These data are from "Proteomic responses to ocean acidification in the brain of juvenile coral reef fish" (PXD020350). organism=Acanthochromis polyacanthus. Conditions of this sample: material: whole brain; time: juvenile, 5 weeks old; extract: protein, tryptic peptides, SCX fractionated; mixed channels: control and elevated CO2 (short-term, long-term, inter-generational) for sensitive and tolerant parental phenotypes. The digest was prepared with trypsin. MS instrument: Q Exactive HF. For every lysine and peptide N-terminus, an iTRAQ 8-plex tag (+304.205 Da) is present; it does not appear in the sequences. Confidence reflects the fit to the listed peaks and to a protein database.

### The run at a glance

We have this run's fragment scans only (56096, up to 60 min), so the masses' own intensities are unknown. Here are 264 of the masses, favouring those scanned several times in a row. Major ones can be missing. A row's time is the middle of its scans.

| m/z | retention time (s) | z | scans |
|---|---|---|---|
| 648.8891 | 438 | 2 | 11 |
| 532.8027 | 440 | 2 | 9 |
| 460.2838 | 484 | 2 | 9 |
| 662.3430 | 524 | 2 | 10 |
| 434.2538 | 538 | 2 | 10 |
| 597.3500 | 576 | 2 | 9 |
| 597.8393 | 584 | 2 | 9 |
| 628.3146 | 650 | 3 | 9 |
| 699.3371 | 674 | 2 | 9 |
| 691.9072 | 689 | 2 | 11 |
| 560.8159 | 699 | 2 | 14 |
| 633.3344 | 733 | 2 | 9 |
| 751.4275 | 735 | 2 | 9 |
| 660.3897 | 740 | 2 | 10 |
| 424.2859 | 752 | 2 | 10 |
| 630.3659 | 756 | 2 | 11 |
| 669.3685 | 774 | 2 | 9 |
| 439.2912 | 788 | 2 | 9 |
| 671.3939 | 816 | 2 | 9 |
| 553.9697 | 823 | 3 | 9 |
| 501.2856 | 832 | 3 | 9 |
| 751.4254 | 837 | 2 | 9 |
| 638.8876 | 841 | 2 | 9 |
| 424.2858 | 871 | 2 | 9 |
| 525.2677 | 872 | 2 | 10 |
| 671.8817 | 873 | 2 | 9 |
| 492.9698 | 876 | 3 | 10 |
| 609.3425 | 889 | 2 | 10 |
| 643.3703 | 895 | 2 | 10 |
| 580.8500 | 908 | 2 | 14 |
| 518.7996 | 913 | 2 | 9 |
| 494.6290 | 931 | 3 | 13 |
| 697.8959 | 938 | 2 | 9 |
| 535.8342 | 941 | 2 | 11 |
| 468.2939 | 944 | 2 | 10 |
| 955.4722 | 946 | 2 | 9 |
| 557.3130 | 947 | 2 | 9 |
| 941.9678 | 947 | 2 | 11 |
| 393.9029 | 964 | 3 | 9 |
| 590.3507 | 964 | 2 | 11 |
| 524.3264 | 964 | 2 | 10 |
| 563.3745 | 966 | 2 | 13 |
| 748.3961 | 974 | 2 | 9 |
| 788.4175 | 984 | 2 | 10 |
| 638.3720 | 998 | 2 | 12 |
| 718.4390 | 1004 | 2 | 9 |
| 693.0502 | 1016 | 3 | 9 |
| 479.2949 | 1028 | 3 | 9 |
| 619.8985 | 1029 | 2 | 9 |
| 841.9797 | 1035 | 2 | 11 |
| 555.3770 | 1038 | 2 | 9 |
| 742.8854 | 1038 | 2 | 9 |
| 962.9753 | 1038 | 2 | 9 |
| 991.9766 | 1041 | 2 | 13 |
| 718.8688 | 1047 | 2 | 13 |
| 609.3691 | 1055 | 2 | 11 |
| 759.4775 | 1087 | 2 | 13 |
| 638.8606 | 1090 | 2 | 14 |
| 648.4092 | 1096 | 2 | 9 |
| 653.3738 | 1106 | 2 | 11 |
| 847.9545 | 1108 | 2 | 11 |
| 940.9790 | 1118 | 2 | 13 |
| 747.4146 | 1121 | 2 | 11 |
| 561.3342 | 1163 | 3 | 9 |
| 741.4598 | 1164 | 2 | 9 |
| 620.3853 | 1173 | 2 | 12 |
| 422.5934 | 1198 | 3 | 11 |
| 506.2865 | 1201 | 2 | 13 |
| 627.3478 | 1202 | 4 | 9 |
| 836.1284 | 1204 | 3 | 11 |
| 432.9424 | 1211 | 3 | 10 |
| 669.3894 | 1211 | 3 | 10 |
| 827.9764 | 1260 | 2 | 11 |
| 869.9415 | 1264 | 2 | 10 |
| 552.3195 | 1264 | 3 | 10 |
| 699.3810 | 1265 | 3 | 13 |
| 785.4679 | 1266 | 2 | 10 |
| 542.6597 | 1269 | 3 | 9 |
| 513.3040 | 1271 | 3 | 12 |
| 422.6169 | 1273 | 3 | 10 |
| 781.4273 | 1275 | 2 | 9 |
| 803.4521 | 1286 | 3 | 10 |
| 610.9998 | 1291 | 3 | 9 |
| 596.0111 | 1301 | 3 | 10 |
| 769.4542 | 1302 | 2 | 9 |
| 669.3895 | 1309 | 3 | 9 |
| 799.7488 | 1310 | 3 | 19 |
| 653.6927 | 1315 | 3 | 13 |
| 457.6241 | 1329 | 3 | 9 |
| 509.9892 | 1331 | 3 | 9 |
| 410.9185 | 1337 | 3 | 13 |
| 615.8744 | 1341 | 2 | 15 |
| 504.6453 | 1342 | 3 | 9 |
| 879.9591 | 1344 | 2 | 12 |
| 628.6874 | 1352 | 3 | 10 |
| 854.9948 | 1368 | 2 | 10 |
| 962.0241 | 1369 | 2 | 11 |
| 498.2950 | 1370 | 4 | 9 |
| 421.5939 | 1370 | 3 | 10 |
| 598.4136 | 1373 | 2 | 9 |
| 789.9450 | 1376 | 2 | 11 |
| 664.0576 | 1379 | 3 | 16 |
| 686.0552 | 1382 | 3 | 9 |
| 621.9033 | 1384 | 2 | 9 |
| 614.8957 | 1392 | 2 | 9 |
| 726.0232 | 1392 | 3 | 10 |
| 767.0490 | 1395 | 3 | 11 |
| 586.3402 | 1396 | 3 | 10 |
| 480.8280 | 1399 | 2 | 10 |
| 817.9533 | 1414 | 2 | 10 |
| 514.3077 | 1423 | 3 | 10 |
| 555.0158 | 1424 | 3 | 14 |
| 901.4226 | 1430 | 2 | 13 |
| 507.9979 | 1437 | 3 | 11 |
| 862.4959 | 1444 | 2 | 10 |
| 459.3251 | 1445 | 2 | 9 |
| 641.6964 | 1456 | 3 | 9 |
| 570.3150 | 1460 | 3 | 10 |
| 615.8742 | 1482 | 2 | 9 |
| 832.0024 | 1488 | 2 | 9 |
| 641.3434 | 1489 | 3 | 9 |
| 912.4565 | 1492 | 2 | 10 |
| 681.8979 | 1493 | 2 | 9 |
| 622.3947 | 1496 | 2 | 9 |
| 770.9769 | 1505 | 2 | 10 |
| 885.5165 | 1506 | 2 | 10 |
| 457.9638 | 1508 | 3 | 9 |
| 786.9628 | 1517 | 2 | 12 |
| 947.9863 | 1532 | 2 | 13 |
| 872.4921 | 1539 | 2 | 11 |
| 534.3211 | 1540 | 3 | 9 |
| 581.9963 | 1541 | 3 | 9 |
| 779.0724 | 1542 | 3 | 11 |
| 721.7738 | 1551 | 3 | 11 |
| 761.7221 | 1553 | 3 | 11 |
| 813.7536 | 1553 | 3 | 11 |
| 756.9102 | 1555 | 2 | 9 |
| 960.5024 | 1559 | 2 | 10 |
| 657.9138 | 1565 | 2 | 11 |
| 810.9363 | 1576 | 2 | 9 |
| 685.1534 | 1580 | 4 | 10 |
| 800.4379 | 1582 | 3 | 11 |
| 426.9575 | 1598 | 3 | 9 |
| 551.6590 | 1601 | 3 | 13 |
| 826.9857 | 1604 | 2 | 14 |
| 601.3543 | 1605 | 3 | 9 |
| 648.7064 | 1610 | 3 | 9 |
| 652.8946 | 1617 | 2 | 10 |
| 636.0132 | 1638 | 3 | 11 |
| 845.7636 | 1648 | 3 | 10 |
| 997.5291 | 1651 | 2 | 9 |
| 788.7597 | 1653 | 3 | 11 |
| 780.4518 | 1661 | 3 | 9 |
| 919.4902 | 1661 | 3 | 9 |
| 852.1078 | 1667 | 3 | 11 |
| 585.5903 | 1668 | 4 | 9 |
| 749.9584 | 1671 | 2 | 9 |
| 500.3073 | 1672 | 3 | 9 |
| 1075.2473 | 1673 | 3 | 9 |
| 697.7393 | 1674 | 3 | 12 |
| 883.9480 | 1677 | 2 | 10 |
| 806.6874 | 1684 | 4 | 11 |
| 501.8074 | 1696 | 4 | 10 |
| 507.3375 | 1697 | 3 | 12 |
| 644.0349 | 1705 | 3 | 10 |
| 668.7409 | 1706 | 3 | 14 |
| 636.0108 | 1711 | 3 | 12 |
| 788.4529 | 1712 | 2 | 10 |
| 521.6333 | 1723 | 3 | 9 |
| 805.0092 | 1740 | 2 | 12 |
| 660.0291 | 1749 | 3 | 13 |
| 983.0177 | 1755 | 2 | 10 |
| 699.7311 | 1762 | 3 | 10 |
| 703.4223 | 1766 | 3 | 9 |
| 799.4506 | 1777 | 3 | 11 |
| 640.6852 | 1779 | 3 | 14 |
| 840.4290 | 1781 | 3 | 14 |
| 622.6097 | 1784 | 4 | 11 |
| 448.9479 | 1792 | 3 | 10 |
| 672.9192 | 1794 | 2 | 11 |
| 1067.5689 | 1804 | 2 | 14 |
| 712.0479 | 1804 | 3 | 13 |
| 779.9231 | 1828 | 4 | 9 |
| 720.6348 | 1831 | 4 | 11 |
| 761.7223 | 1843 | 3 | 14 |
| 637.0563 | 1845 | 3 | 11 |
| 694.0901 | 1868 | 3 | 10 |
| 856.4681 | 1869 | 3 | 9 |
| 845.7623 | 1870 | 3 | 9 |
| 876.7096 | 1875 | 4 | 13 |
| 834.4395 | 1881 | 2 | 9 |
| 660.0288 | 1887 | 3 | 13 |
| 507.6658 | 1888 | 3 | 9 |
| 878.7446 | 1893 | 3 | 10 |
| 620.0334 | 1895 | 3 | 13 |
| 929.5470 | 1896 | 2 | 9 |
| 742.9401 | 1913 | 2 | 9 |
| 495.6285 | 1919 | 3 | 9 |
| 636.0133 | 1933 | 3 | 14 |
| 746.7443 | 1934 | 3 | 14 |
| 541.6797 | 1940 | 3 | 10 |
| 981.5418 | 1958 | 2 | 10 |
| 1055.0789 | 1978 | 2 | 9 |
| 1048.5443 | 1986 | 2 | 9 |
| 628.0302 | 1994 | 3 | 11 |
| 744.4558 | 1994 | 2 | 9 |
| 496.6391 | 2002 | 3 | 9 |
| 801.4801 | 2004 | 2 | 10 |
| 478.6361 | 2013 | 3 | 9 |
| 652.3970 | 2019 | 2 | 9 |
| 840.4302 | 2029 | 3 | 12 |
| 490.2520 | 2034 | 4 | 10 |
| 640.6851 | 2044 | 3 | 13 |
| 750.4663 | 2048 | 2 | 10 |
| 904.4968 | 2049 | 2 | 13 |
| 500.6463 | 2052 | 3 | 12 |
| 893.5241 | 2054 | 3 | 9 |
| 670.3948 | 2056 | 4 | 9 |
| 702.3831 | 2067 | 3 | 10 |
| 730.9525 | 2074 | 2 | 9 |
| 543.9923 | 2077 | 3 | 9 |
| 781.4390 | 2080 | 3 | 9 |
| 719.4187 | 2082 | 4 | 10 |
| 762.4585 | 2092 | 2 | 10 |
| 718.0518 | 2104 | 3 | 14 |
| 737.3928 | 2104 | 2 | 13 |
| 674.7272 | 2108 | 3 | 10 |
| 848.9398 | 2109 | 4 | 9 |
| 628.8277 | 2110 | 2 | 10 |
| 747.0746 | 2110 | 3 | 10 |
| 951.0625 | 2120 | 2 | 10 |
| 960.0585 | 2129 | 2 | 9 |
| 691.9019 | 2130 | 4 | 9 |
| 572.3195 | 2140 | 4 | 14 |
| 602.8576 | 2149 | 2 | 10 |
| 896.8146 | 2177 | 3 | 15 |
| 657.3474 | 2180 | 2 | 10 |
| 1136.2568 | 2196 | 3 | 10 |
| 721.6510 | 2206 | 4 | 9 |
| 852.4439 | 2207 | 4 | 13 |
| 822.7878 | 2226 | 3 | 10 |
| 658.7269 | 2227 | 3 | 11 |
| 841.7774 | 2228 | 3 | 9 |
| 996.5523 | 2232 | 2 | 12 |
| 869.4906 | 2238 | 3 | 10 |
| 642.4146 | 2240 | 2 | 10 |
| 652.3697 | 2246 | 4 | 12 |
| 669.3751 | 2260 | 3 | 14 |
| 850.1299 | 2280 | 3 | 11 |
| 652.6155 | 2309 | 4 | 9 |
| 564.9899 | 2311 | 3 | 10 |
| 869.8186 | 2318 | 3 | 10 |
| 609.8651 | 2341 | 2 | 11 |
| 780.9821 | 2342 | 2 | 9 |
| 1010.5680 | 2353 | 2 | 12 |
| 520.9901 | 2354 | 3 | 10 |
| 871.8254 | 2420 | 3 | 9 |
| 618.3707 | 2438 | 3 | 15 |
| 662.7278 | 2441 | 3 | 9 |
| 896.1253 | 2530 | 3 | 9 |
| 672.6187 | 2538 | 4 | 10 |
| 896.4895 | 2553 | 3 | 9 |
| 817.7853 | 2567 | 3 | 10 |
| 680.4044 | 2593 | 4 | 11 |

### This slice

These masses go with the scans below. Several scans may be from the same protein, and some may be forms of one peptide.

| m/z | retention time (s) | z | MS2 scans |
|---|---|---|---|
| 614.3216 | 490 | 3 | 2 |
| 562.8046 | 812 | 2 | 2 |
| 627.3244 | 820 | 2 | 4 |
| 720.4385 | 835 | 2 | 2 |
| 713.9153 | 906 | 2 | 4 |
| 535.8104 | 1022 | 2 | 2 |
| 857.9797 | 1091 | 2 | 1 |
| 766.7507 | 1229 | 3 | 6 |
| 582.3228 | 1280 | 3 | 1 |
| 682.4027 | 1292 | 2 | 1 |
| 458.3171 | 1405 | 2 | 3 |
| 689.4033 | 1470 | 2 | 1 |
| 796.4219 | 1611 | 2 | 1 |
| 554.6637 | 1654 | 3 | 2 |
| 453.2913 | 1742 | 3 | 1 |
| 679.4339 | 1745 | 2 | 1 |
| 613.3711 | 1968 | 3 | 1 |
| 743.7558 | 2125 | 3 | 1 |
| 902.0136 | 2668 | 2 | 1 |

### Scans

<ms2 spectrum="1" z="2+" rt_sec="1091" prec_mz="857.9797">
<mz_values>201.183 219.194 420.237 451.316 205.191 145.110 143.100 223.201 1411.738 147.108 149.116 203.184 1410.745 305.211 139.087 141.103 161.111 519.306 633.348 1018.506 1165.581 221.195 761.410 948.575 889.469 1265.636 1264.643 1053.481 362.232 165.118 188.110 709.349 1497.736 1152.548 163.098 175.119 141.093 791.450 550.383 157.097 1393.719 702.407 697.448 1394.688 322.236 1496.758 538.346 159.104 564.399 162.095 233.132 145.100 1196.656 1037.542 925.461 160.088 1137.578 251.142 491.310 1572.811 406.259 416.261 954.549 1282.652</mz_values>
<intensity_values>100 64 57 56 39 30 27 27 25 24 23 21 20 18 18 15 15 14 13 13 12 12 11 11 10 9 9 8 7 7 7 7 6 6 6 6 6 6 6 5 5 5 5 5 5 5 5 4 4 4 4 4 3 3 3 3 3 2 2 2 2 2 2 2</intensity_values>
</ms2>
Fragment assignments: y1 (451.316) | y2 (550.383) | y3 (697.448) | y5 (954.549) | y7 (1196.656) | b1 (420.237) | b2 (519.306) | b3 (633.348) | b4 (761.410) | b5 (889.469) | b6 (1018.506) | b7 (1165.581) | b8 (1264.643) | a2 (491.310) | a7 (1137.578) | intact tag (305.211) | b8 isotope (1265.636)
Proposed peptides: {"DVNQQEFVK": 0.99}
Protein: Small ribosomal subunit protein eS19 (A0A3Q1E9K6)

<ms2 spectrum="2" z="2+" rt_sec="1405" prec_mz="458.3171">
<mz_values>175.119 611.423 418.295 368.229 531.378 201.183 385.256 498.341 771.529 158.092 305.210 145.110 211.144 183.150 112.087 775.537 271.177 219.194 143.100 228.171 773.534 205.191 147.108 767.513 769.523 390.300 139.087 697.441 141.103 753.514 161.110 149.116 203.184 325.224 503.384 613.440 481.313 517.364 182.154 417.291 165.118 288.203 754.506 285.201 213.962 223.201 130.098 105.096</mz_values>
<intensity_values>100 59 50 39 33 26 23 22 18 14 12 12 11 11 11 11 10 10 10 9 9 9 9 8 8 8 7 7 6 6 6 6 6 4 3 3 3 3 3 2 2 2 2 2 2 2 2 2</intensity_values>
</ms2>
Fragment assignments: none made
Proposed peptides: none found

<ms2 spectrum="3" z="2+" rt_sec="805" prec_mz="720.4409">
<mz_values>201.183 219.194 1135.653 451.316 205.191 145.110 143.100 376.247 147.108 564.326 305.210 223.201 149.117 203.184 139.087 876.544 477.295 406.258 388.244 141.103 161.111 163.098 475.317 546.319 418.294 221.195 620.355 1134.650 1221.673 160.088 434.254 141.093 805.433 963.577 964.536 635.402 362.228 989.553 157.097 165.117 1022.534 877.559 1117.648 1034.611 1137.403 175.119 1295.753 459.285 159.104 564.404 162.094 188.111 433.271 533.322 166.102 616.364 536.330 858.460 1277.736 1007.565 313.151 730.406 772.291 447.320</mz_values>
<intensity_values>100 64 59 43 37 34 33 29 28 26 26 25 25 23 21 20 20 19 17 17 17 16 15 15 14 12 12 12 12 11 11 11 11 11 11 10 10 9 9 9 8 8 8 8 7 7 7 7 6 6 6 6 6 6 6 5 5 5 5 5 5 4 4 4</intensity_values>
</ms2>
Fragment assignments: y1 (451.316) | y2 (564.404) | y5 (876.544) | y6 (963.577) | y7 (1034.611) | b1 (406.258) | b2 (477.295) | b3 (564.326) | b7 (989.553) | b2-H2O (459.285) | b3-H2O (546.319) | b5-H2O (730.406) | b6-H2O (858.460) | a3 (536.330) | intact tag (305.210)
Proposed peptides: {"TASPSQLK": 0.90}
Protein: Actin-related protein 2/3 complex subunit (A0A3Q1EG89)
Probably co-isolated: ISDANPSK, charge 2, m/z 720.42; its peaks: b3 (620.355) | y3 (635.402) | b5 (805.433) | y7 (1022.534)

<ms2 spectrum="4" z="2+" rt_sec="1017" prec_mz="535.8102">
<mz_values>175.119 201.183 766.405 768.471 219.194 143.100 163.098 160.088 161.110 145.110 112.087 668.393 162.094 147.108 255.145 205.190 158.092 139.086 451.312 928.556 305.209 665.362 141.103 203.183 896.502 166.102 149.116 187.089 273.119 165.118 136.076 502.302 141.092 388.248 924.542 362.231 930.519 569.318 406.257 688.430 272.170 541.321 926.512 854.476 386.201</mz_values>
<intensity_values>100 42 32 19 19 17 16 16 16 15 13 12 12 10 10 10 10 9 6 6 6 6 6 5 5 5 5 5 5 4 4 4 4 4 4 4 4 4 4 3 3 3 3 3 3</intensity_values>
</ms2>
Fragment assignments: none made
Proposed peptides: not identified

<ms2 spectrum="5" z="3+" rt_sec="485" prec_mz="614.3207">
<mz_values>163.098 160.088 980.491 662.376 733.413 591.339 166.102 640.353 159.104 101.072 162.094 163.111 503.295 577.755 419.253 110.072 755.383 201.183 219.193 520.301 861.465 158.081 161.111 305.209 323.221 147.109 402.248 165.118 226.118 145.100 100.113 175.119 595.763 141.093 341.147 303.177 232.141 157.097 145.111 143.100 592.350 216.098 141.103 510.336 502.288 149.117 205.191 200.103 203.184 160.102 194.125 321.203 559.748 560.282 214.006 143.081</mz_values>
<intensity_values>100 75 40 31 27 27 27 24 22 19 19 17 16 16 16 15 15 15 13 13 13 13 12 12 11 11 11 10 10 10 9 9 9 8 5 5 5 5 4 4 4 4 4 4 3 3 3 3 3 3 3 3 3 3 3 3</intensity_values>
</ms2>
Fragment assignments: y1 (175.119) | y2 (232.141) | y3 (303.177) | y4 (402.248) | y5 (503.295) | y6 (640.353) | y7 (755.383) | y9 (980.491) | b1 (419.253) | b2 (520.301) | b3 (591.339) | b4 (662.376) | b5 (733.413) | b6 (861.465) | b2-H2O (502.288) | PQD internal (341.147) | immonium Q (101.072) | immonium H (110.072)
Proposed peptides: {"NTAAAQPQDHTVAGR": 0.99}
Protein: E3 ubiquitin-protein ligase (A0A3Q1GT75)

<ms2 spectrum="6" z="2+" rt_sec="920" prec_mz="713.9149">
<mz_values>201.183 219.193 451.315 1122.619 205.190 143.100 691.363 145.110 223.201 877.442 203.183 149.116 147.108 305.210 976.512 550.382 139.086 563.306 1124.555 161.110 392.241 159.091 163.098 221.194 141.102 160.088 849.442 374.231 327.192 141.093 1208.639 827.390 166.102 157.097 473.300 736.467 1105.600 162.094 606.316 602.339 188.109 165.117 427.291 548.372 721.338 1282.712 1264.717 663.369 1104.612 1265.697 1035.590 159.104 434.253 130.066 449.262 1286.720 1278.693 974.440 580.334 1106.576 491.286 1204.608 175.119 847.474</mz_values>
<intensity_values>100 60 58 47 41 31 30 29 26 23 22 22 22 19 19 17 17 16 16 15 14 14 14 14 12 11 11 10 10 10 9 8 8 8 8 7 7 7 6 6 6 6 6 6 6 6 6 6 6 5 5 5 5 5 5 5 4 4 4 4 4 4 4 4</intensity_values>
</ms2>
Fragment assignments: y1 (451.315) | y2 (550.382) | y3 (736.467) | y6 (1035.590) | b1 (392.241) | b2 (449.262) | b3 (563.306) | b4 (691.363) | b5 (877.442) | b6 (976.512) | a4 (663.369) | a5 (849.442) | immonium W (159.091) | intact tag (305.210)
Proposed peptides: {"SGNQWVK": 0.99}
Protein: Actin-related protein 2/3 complex subunit (A0A3Q1EG89)

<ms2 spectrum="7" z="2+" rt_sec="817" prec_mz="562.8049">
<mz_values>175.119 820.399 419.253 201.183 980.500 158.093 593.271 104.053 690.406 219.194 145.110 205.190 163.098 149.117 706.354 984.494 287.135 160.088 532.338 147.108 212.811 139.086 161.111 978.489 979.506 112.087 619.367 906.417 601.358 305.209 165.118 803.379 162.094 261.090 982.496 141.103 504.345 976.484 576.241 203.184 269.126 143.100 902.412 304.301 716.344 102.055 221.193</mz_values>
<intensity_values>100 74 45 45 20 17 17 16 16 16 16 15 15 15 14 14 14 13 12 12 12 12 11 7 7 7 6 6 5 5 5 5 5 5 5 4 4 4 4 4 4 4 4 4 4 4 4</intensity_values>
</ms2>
Fragment assignments: y1 (175.119) | y5 (593.271) | y6 (706.354) | b1 (419.253) | b2 (532.338) | b3 (619.367) | b4 (690.406) | y1-NH3 (158.093) | y2-NH3 (287.135) | y5-NH3 (576.241) | b3-H2O (601.358) | a2 (504.345) | ME internal (261.090) | immonium E (102.055) | immonium M (104.053) | immonium R-NH3 (112.087) | intact tag (305.209)
Proposed peptides: {"NISAMER": 0.98}
Protein: Actin-related protein 2/3 complex subunit (A0A3Q1EG89)

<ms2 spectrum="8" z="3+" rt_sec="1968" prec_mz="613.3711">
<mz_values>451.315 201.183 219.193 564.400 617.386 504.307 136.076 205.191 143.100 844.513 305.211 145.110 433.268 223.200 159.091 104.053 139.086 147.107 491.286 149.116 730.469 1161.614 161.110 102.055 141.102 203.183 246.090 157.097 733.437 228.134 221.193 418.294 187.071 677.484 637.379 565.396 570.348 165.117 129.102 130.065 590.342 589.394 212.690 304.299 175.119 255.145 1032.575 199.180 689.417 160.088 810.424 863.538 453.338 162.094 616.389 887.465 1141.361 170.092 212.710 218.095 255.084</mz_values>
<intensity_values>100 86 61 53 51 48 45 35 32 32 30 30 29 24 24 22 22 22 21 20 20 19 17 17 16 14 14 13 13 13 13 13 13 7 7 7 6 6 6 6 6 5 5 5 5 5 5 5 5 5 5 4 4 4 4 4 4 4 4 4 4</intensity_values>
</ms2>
Fragment assignments: y1 (451.315) | y2 (564.400) | y3 (677.484) | y5 (863.538) | b1 (433.268) | b2 (504.307) | b3 (617.386) | b4 (730.469) | b5 (844.513) | b7 (1032.575) | b8 (1161.614) | a3 (589.394) | immonium E (102.055) | immonium M (104.053) | intact tag (305.211)
Proposed peptides: {"QALINMGEILK": 0.99}
Protein: Reactive intermediate imine deaminase A homolog (A0A3Q1FDZ8)

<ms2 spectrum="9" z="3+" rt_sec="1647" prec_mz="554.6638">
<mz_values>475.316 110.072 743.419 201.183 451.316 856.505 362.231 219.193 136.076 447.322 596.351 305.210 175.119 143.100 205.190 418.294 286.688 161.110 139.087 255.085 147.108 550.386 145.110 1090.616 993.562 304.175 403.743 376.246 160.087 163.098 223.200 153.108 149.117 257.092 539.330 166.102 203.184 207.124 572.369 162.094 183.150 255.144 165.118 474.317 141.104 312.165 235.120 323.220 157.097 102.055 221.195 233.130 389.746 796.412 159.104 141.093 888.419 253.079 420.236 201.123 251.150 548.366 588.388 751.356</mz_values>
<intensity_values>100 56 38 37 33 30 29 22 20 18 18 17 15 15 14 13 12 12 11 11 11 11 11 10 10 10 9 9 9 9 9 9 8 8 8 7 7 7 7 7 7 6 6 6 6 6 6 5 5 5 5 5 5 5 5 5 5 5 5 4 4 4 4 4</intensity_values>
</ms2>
Fragment assignments: y1 (175.119) | y5 (539.330) | y6 (596.351) | y7 (743.419) | y8 (856.505) | y9 (993.562) | y10 (1090.616) | b1 (362.231) | b2 (475.316) | b3 (572.369) | b5++ (403.743) | y2-NH3 (255.144) | y3-NH3 (312.165) | y8-NH3++ (420.236) | a2 (447.322) | PH-CO internal (207.124) | PH internal (235.120) | HL internal (251.150) | immonium H (110.072) | intact tag (305.210)
Proposed peptides: {"GLPPHLFGPLGPR": 0.99}
Protein: E3 ubiquitin-protein ligase (A0A3Q1GT75)

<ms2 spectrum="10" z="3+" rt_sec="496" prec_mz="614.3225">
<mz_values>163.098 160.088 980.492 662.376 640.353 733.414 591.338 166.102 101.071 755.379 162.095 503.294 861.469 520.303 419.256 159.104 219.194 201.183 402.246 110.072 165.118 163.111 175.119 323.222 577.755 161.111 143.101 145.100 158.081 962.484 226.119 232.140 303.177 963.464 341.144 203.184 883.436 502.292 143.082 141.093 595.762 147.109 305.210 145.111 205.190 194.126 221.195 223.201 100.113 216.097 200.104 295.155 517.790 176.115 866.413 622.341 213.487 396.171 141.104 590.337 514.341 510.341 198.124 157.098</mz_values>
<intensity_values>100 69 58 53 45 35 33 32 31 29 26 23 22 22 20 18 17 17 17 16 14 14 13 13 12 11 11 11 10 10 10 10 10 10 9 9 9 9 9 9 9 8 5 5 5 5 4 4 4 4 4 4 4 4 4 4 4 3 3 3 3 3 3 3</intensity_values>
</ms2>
Same precursor as scan 5 and at about the same time. Recurring here: scan 5's y1, y2, y3, y4, y5, y6, y7 and y9.
Fragment assignments: y1 (175.119) | y2 (232.140) | y3 (303.177) | y4 (402.246) | y5 (503.294) | y6 (640.353) | y7 (755.379) | y8 (883.436) | y9 (980.492) | b1 (419.256) | b2 (520.303) | b3 (591.338) | b4 (662.376) | b5 (733.414) | b6 (861.469) | y6-H2O (622.341) | y8-NH3 (866.413) | y9-H2O (962.484) | y9-NH3 (963.464) | b2-H2O (502.292) | AA internal (143.082) | QP-CO internal (198.124) | AQ internal (200.104) | QP internal (226.119) | PQD internal (341.144) | immonium Q (101.071) | immonium H (110.072) | intact tag (305.210)
Proposed peptides: {"NTAAAQPQDHTVAGR": 0.99}
Protein: E3 ubiquitin-protein ligase (A0A3Q1GT75)

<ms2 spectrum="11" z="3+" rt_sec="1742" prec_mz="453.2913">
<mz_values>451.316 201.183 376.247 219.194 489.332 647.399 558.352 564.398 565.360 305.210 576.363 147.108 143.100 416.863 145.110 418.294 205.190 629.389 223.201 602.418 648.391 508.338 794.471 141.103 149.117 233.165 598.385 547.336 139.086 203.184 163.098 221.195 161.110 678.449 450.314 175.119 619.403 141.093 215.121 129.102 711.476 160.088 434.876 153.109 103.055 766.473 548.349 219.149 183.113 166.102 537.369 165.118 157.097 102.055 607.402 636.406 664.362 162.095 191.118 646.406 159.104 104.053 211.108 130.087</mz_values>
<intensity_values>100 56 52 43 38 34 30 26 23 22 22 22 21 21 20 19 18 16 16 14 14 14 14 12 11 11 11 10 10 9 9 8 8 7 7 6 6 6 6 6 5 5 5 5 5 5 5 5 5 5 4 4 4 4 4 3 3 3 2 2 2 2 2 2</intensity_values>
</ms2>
Fragment assignments: y1 (451.316) | y2 (564.398) | b1 (376.247) | b2 (489.332) | b3 (576.363) | b4 (647.399) | b5 (794.471) | b3-H2O (558.352) | b4-H2O (629.389) | a4 (619.403) | a5 (766.473) | intact tag (305.210)
Proposed peptides: {"ALSAFLK": 0.99}
Protein: Small ribosomal subunit protein eS19 (A0A3Q1E9K6)

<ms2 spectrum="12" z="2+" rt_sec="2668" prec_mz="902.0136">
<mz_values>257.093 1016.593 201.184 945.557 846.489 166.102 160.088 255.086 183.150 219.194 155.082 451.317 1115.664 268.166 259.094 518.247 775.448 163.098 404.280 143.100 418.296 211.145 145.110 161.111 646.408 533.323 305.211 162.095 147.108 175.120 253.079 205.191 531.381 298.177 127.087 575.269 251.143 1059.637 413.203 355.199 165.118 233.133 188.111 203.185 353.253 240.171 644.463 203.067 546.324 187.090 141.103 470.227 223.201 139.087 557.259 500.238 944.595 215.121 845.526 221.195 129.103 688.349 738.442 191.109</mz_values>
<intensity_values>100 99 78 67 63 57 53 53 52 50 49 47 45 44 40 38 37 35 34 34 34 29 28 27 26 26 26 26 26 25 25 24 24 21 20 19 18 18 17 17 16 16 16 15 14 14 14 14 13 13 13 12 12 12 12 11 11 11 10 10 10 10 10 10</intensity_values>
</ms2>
Fragment assignments: y5 (518.247) | y6 (575.269) | y7 (688.349) | b1 (404.280) | b2 (533.323) | b3 (646.408) | b4 (775.448) | b5 (846.489) | b6 (945.557) | b7 (1016.593) | b8 (1115.664) | y2-H2O (203.067) | y5-H2O (500.238) | y6-H2O (557.259) | LGP internal (268.166) | PLS internal (298.177) | GPLS internal (355.199) | PLSD internal (413.203) | intact tag (305.211)
Proposed peptides: {"VEIEAVAVLGPLSDS": 0.90}
Protein: Reactive intermediate imine deaminase A homolog (A0A3Q1FDZ8)

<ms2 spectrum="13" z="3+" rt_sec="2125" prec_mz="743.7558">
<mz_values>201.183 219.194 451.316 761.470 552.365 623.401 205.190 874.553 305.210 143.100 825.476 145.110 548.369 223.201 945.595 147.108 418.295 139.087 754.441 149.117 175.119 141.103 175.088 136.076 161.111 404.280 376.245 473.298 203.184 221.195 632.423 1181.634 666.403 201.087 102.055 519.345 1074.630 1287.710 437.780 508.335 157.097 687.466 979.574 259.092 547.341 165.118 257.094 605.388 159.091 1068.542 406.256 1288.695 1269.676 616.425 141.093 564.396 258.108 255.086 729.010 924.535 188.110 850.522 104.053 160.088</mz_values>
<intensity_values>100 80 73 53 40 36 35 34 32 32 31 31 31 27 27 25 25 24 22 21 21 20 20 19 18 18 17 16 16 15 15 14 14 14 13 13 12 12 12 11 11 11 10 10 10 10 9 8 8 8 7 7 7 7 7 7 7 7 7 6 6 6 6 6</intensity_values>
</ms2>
Fragment assignments: y1 (451.316) | y2 (552.365) | y3 (623.401) | y4 (754.441) | y5 (825.476) | y6 (924.535) | b1 (406.256) | b2 (519.345) | b3 (632.423) | b4 (761.470) | b5 (874.553) | b6 (945.595) | b7 (1074.630) | y3-H2O (605.388) | b10-H2O (1287.710) | AEG internal (258.108) | immonium E (102.055) | immonium M (104.053) | intact tag (305.210)
Proposed peptides: {"TLLELAEGSSVAMATK": 0.99}
Protein: Transforming growth factor-beta-induced protein ig-h3 (A0A3Q1EJH7)

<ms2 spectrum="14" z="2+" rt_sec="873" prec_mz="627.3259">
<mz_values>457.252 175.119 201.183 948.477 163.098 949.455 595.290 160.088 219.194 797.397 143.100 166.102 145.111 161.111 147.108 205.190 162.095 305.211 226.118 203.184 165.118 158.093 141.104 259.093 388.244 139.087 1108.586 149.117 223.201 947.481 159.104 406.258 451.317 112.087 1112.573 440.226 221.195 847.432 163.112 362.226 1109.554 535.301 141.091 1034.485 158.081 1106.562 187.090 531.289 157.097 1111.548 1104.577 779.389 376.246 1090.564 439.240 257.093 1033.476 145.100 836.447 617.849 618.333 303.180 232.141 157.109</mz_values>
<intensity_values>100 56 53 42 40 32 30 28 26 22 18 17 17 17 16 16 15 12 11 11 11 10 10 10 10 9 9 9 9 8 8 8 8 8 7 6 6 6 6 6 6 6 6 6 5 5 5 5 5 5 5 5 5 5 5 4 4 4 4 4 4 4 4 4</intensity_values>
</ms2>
Fragment assignments: y1 (175.119) | y2 (232.141) | y4 (457.252) | b1 (406.258) | b2 (535.301) | b4 (797.397) | y1-H2O (157.109) | y1-NH3 (158.093) | y4-H2O (439.240) | y4-NH3 (440.226) | b4-H2O (779.389) | immonium R-NH3 (112.087) | intact tag (305.211)
Proposed peptides: {"TEFDPQGR": 0.99}
Protein: Teneurin-2 (A0A3Q1FHW3)

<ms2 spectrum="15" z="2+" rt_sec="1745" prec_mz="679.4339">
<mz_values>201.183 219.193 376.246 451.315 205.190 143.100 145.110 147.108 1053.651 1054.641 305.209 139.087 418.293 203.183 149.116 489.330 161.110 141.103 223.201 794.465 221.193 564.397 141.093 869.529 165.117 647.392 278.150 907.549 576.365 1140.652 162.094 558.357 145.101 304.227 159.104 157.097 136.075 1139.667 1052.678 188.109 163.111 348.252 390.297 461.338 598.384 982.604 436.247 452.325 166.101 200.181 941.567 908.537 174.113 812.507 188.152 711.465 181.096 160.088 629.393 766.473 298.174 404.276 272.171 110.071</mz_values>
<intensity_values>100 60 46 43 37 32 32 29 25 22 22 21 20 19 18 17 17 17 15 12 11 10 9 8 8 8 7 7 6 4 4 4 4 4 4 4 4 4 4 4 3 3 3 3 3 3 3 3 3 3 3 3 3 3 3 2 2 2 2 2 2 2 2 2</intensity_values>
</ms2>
Same neutral mass as scan 11, at another charge and at about the same time. The peaks in common include scan 11's b1, b2, b3, b4, b5, y1 and y2.
Fragment assignments: y1 (451.315) | y2 (564.397) | y3 (711.465) | y5 (869.529) | b1 (376.246) | b2 (489.330) | b3 (576.365) | b4 (647.392) | b5 (794.465) | b6 (907.549) | b3-H2O (558.357) | b4-H2O (629.393) | a1 (348.252) | a2 (461.338) | a5 (766.473) | intact tag (305.209)
Proposed peptides: {"ALSAFLK": 0.99}
Protein: Small ribosomal subunit protein eS19 (A0A3Q1E9K6)

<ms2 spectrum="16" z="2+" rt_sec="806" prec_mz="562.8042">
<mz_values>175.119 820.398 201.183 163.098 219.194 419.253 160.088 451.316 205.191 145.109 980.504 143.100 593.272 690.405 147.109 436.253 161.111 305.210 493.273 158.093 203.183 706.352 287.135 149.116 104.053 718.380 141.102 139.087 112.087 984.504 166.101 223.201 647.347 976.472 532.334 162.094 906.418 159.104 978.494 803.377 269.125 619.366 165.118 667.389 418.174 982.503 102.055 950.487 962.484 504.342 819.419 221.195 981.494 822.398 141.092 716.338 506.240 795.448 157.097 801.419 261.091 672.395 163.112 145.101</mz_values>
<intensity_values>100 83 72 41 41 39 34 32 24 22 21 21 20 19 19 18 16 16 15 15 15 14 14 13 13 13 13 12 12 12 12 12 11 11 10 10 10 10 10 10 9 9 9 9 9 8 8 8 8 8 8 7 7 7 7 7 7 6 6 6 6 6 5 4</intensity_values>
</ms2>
The same precursor as scan 7 and at about the same time. The peaks in common include that scan's b1, b2, b3, b4, y1, y5 and y6.
Fragment assignments: y1 (175.119) | y4 (506.240) | y5 (593.272) | y6 (706.352) | b1 (419.253) | b2 (532.334) | b3 (619.366) | b4 (690.405) | b6 (950.487) | y1-NH3 (158.093) | y2-NH3 (287.135) | y3-NH3 (418.174) | b4-H2O (672.395) | a2 (504.342) | immonium E (102.055) | immonium M (104.053) | immonium R-NH3 (112.087) | intact tag (305.210)
Proposed peptides: {"NISAMER": 0.99}
Protein: Actin-related protein 2/3 complex subunit (A0A3Q1EG89)
Probably co-isolated: MGPGATAGASEK, charge 3, m/z 562.31; its peaks: y1 (451.316) | b2 (493.273) | b4 (647.347) | y3 (667.389) | b5 (718.380) | y5 (795.448)

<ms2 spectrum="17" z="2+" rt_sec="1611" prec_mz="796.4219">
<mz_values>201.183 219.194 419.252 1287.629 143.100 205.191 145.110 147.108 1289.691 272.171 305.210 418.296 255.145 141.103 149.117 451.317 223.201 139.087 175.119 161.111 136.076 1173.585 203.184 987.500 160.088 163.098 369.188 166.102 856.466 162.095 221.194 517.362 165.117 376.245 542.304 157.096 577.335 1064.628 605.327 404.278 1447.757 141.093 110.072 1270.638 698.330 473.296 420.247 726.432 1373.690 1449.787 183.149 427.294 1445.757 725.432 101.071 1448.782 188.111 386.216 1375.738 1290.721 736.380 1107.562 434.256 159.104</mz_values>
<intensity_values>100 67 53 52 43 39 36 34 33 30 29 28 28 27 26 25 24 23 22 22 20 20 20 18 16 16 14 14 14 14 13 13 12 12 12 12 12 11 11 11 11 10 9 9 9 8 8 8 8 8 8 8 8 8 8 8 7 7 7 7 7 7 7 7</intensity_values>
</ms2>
Fragment assignments: y1 (175.119) | y2 (272.171) | y3 (386.216) | y5 (542.304) | y8 (856.466) | y9 (987.500) | y10 (1173.585) | b1 (419.252) | b2 (605.327) | b3 (736.380) | b7 (1107.562) | y2-NH3 (255.145) | y3-NH3 (369.188) | a2 (577.335) | intact tag (305.210)
Proposed peptides: {"NWMNSLGVNPR": 0.99}
Protein: Lymphocyte cytosolic protein 1 (L-plastin) (A0A3Q1FKZ1)

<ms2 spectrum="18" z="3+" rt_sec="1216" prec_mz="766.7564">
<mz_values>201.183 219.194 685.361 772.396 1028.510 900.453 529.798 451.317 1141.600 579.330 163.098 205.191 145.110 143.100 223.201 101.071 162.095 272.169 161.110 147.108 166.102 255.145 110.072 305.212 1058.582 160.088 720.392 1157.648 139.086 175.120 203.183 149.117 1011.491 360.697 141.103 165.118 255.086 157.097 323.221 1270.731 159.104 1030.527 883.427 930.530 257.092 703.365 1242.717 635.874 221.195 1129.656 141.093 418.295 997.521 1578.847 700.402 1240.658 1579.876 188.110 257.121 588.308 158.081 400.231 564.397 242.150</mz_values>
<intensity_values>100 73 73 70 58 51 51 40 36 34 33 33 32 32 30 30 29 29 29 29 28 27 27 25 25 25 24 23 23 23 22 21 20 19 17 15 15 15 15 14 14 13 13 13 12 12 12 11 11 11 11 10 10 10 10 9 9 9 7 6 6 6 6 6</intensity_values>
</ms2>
Fragment assignments: y1 (175.120) | y2 (272.169) | y3 (400.231) | y5 (588.308) | y6 (685.361) | y7 (772.396) | y8 (900.453) | y9 (1028.510) | y10 (1141.600) | y11 (1240.658) | y14 (1578.847) | b4 (720.392) | b4++ (360.697) | b6 (930.530) | b7 (1058.582) | b7++ (529.798) | b8 (1157.648) | b8++ (579.330) | b9 (1270.731) | b9++ (635.874) | y2-NH3 (255.145) | y8-NH3 (883.427) | y9-NH3 (1011.491) | b4-NH3 (703.365) | a8 (1129.656) | LQ internal (242.150) | immonium Q (101.071) | intact tag (305.212)
Proposed peptides: {"GSRDPLQVIQQSPTSQPR": 0.99}
Protein: Teneurin-2 (A0A3Q1FHW3)

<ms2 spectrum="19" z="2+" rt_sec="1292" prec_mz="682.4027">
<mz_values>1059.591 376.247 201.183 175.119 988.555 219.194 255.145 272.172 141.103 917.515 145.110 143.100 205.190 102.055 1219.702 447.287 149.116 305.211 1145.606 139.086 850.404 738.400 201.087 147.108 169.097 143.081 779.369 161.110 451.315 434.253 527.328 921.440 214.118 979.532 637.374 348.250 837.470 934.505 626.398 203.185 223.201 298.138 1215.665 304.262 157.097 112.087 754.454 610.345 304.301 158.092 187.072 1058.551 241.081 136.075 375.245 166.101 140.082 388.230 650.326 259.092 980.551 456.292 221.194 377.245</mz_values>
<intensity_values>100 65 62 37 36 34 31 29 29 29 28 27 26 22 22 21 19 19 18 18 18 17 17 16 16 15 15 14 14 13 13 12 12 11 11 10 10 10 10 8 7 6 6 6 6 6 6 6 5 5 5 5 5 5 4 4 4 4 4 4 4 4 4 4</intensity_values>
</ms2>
Fragment assignments: y1 (175.119) | y2 (272.172) | y4 (456.292) | y5 (527.328) | y6 (626.398) | y7 (754.454) | y8 (917.515) | y9 (988.555) | b1 (376.247) | b2 (447.287) | b3 (610.345) | b4 (738.400) | b5 (837.470) | b7 (979.532) | y1-NH3 (158.092) | y2-NH3 (255.145) | a1 (348.250) | immonium R-NH3 (112.087) | immonium Y (136.075) | intact tag (305.211)
Proposed peptides: {"AAYQVAALPR": 0.99}
Protein: Reactive intermediate imine deaminase A homolog (A0A3Q1FDZ8)
Probably co-isolated: ESEEAAEEGAAAAAAEPAEGEK, charge 4, m/z 682.09; its peaks: y1 (451.315) | b3 (650.326) | b4 (779.369) | b5 (850.404) | b6 (921.440) | y6 (934.505)

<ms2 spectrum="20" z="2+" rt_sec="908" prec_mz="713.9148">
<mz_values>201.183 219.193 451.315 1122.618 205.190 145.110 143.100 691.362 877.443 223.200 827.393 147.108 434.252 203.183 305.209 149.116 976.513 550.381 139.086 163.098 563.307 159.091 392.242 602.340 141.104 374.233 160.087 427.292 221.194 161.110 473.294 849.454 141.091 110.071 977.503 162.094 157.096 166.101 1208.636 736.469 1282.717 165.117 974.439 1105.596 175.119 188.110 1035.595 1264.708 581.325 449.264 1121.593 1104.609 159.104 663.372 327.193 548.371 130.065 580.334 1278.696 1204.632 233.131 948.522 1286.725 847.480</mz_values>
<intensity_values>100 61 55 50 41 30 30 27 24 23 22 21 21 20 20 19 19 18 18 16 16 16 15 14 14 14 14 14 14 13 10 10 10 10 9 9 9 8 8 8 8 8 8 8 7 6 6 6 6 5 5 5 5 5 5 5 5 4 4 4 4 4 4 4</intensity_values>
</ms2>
The same precursor as scan 6 and at about the same time. The peaks in common include scan 6's b3, b4, b5, b6, y1, y2, y3 and y6.
Fragment assignments: y1 (451.315) | y2 (550.381) | y3 (736.469) | y6 (1035.595) | b1 (392.242) | b2 (449.264) | b3 (563.307) | b4 (691.362) | b5 (877.443) | b6 (976.513) | y4-NH3 (847.480) | a4 (663.372) | immonium W (159.091) | intact tag (305.209)
Proposed peptides: {"SGNQWVK": 0.99}
Protein: Actin-related protein 2/3 complex subunit (A0A3Q1EG89)

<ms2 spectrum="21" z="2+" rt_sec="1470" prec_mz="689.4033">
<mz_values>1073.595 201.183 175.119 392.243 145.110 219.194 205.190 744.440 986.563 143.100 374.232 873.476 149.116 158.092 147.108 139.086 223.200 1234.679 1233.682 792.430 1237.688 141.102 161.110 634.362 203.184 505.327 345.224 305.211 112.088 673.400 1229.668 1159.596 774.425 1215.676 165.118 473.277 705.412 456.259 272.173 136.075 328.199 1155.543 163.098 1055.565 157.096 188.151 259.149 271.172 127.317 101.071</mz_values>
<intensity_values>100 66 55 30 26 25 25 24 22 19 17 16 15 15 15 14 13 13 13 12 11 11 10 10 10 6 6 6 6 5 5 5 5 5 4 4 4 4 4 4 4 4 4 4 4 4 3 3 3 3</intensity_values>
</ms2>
Fragment assignments: y1 (175.119) | y3 (345.224) | y4 (473.277) | y6 (673.400) | y7 (744.440) | y8 (873.476) | y9 (986.563) | b1 (392.243) | b2 (505.327) | b3 (634.362) | b4 (705.412) | b5 (792.430) | y1-NH3 (158.092) | y2-NH3 (271.172) | y3-NH3 (328.199) | y4-NH3 (456.259) | b5-H2O (774.425) | b8-NH3 (1073.595) | immonium Q (101.071) | immonium R-NH3 (112.088) | intact tag (305.211)
Proposed peptides: {"SLEASIQGLR": 0.99}
Protein: Actin-related protein 2/3 complex subunit (A0A3Q1EG89)

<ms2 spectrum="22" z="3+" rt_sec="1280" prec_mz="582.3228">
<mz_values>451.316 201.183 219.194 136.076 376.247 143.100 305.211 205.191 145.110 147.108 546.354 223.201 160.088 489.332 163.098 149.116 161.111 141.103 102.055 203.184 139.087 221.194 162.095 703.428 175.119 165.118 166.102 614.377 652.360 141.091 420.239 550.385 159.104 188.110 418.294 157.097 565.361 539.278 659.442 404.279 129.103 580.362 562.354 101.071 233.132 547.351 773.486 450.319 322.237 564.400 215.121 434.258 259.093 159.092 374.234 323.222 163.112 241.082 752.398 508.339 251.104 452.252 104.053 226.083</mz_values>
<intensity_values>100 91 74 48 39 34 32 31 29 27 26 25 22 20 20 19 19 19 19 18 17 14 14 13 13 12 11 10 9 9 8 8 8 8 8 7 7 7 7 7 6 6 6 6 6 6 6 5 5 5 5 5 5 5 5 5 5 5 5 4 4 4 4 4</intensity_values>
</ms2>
Fragment assignments: y1 (451.316) | y2 (614.377) | b1 (376.247) | b2 (489.332) | b3 (546.354) | b4 (659.442) | b5 (773.486) | immonium E (102.055) | immonium Y (136.076) | intact tag (305.211)
Proposed peptides: {"ALGLNENDYK": 0.90}
Protein: Unconventional myosin-VI (A0A3Q1ED27)

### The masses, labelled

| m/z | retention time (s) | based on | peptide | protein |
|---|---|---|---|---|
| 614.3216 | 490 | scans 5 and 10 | NTAAAQPQDHTVAGR | E3 ubiquitin-protein ligase (A0A3Q1GT75) |
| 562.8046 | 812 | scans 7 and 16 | NISAMER | Actin-related protein 2/3 complex subunit (A0A3Q1EG89) |
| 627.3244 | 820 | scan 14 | TEFDPQGR | Teneurin-2 (A0A3Q1FHW3) |
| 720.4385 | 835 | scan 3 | TASPSQLK | Actin-related protein 2/3 complex subunit (A0A3Q1EG89) |
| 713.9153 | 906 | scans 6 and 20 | SGNQWVK | Actin-related protein 2/3 complex subunit (A0A3Q1EG89) |
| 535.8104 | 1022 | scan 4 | no label | - |
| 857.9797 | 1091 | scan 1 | DVNQQEFVK | Small ribosomal subunit protein eS19 (A0A3Q1E9K6) |
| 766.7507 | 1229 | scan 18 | GSRDPLQVIQQSPTSQPR | Teneurin-2 (A0A3Q1FHW3) |
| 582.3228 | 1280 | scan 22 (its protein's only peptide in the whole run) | ALGLNENDYK | Unconventional myosin-VI (A0A3Q1ED27) (rests on one peptide) |
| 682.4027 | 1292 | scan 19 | AAYQVAALPR | Reactive intermediate imine deaminase A homolog (A0A3Q1FDZ8) |
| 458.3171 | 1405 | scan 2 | no label | - |
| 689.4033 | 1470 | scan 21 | SLEASIQGLR | Actin-related protein 2/3 complex subunit (A0A3Q1EG89) |
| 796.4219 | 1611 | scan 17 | NWMNSLGVNPR | Lymphocyte cytosolic protein 1 (L-plastin) (A0A3Q1FKZ1) |
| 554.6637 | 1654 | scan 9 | GLPPHLFGPLGPR | E3 ubiquitin-protein ligase (A0A3Q1GT75) |
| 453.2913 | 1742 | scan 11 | ALSAFLK | Small ribosomal subunit protein eS19 (A0A3Q1E9K6) |
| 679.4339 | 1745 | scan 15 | ALSAFLK | Small ribosomal subunit protein eS19 (A0A3Q1E9K6) |
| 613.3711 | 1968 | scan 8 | QALINMGEILK | Reactive intermediate imine deaminase A homolog (A0A3Q1FDZ8) |
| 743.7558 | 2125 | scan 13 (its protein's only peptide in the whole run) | TLLELAEGSSVAMATK | Transforming growth factor-beta-induced protein ig-h3 (A0A3Q1EJH7) (rests on one peptide) |
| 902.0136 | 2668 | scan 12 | VEIEAVAVLGPLSDS | Reactive intermediate imine deaminase A homolog (A0A3Q1FDZ8) |

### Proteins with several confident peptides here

- Scans 1, 11 and 15: 2 peptides of Small ribosomal subunit protein eS19 (A0A3Q1E9K6). These scans cover residues 8-23 of its 178 residues.
- Scans 3, 6, 7, 16, 20 and 21: 4 peptides of Actin-related protein 2/3 complex subunit (A0A3Q1EG89). These scans cover residues 38-44, 236-243, 296-302 and 359-368 of its 370 residues.
- Scans 5, 9 and 10: 2 peptides of E3 ubiquitin-protein ligase (A0A3Q1GT75). These scans cover residues 19-33 and 411-423 of its 2024 residues.
- Scans 8, 12 and 19: 3 peptides of Reactive intermediate imine deaminase A homolog (A0A3Q1FDZ8). These scans cover residues 56-66, 107-116 and 120-134 of its 134 residues.
- Scans 14 and 18: 2 peptides of Teneurin-2 (A0A3Q1FHW3). These scans cover residues 666-683 and 1703-1710 of its 2557 residues.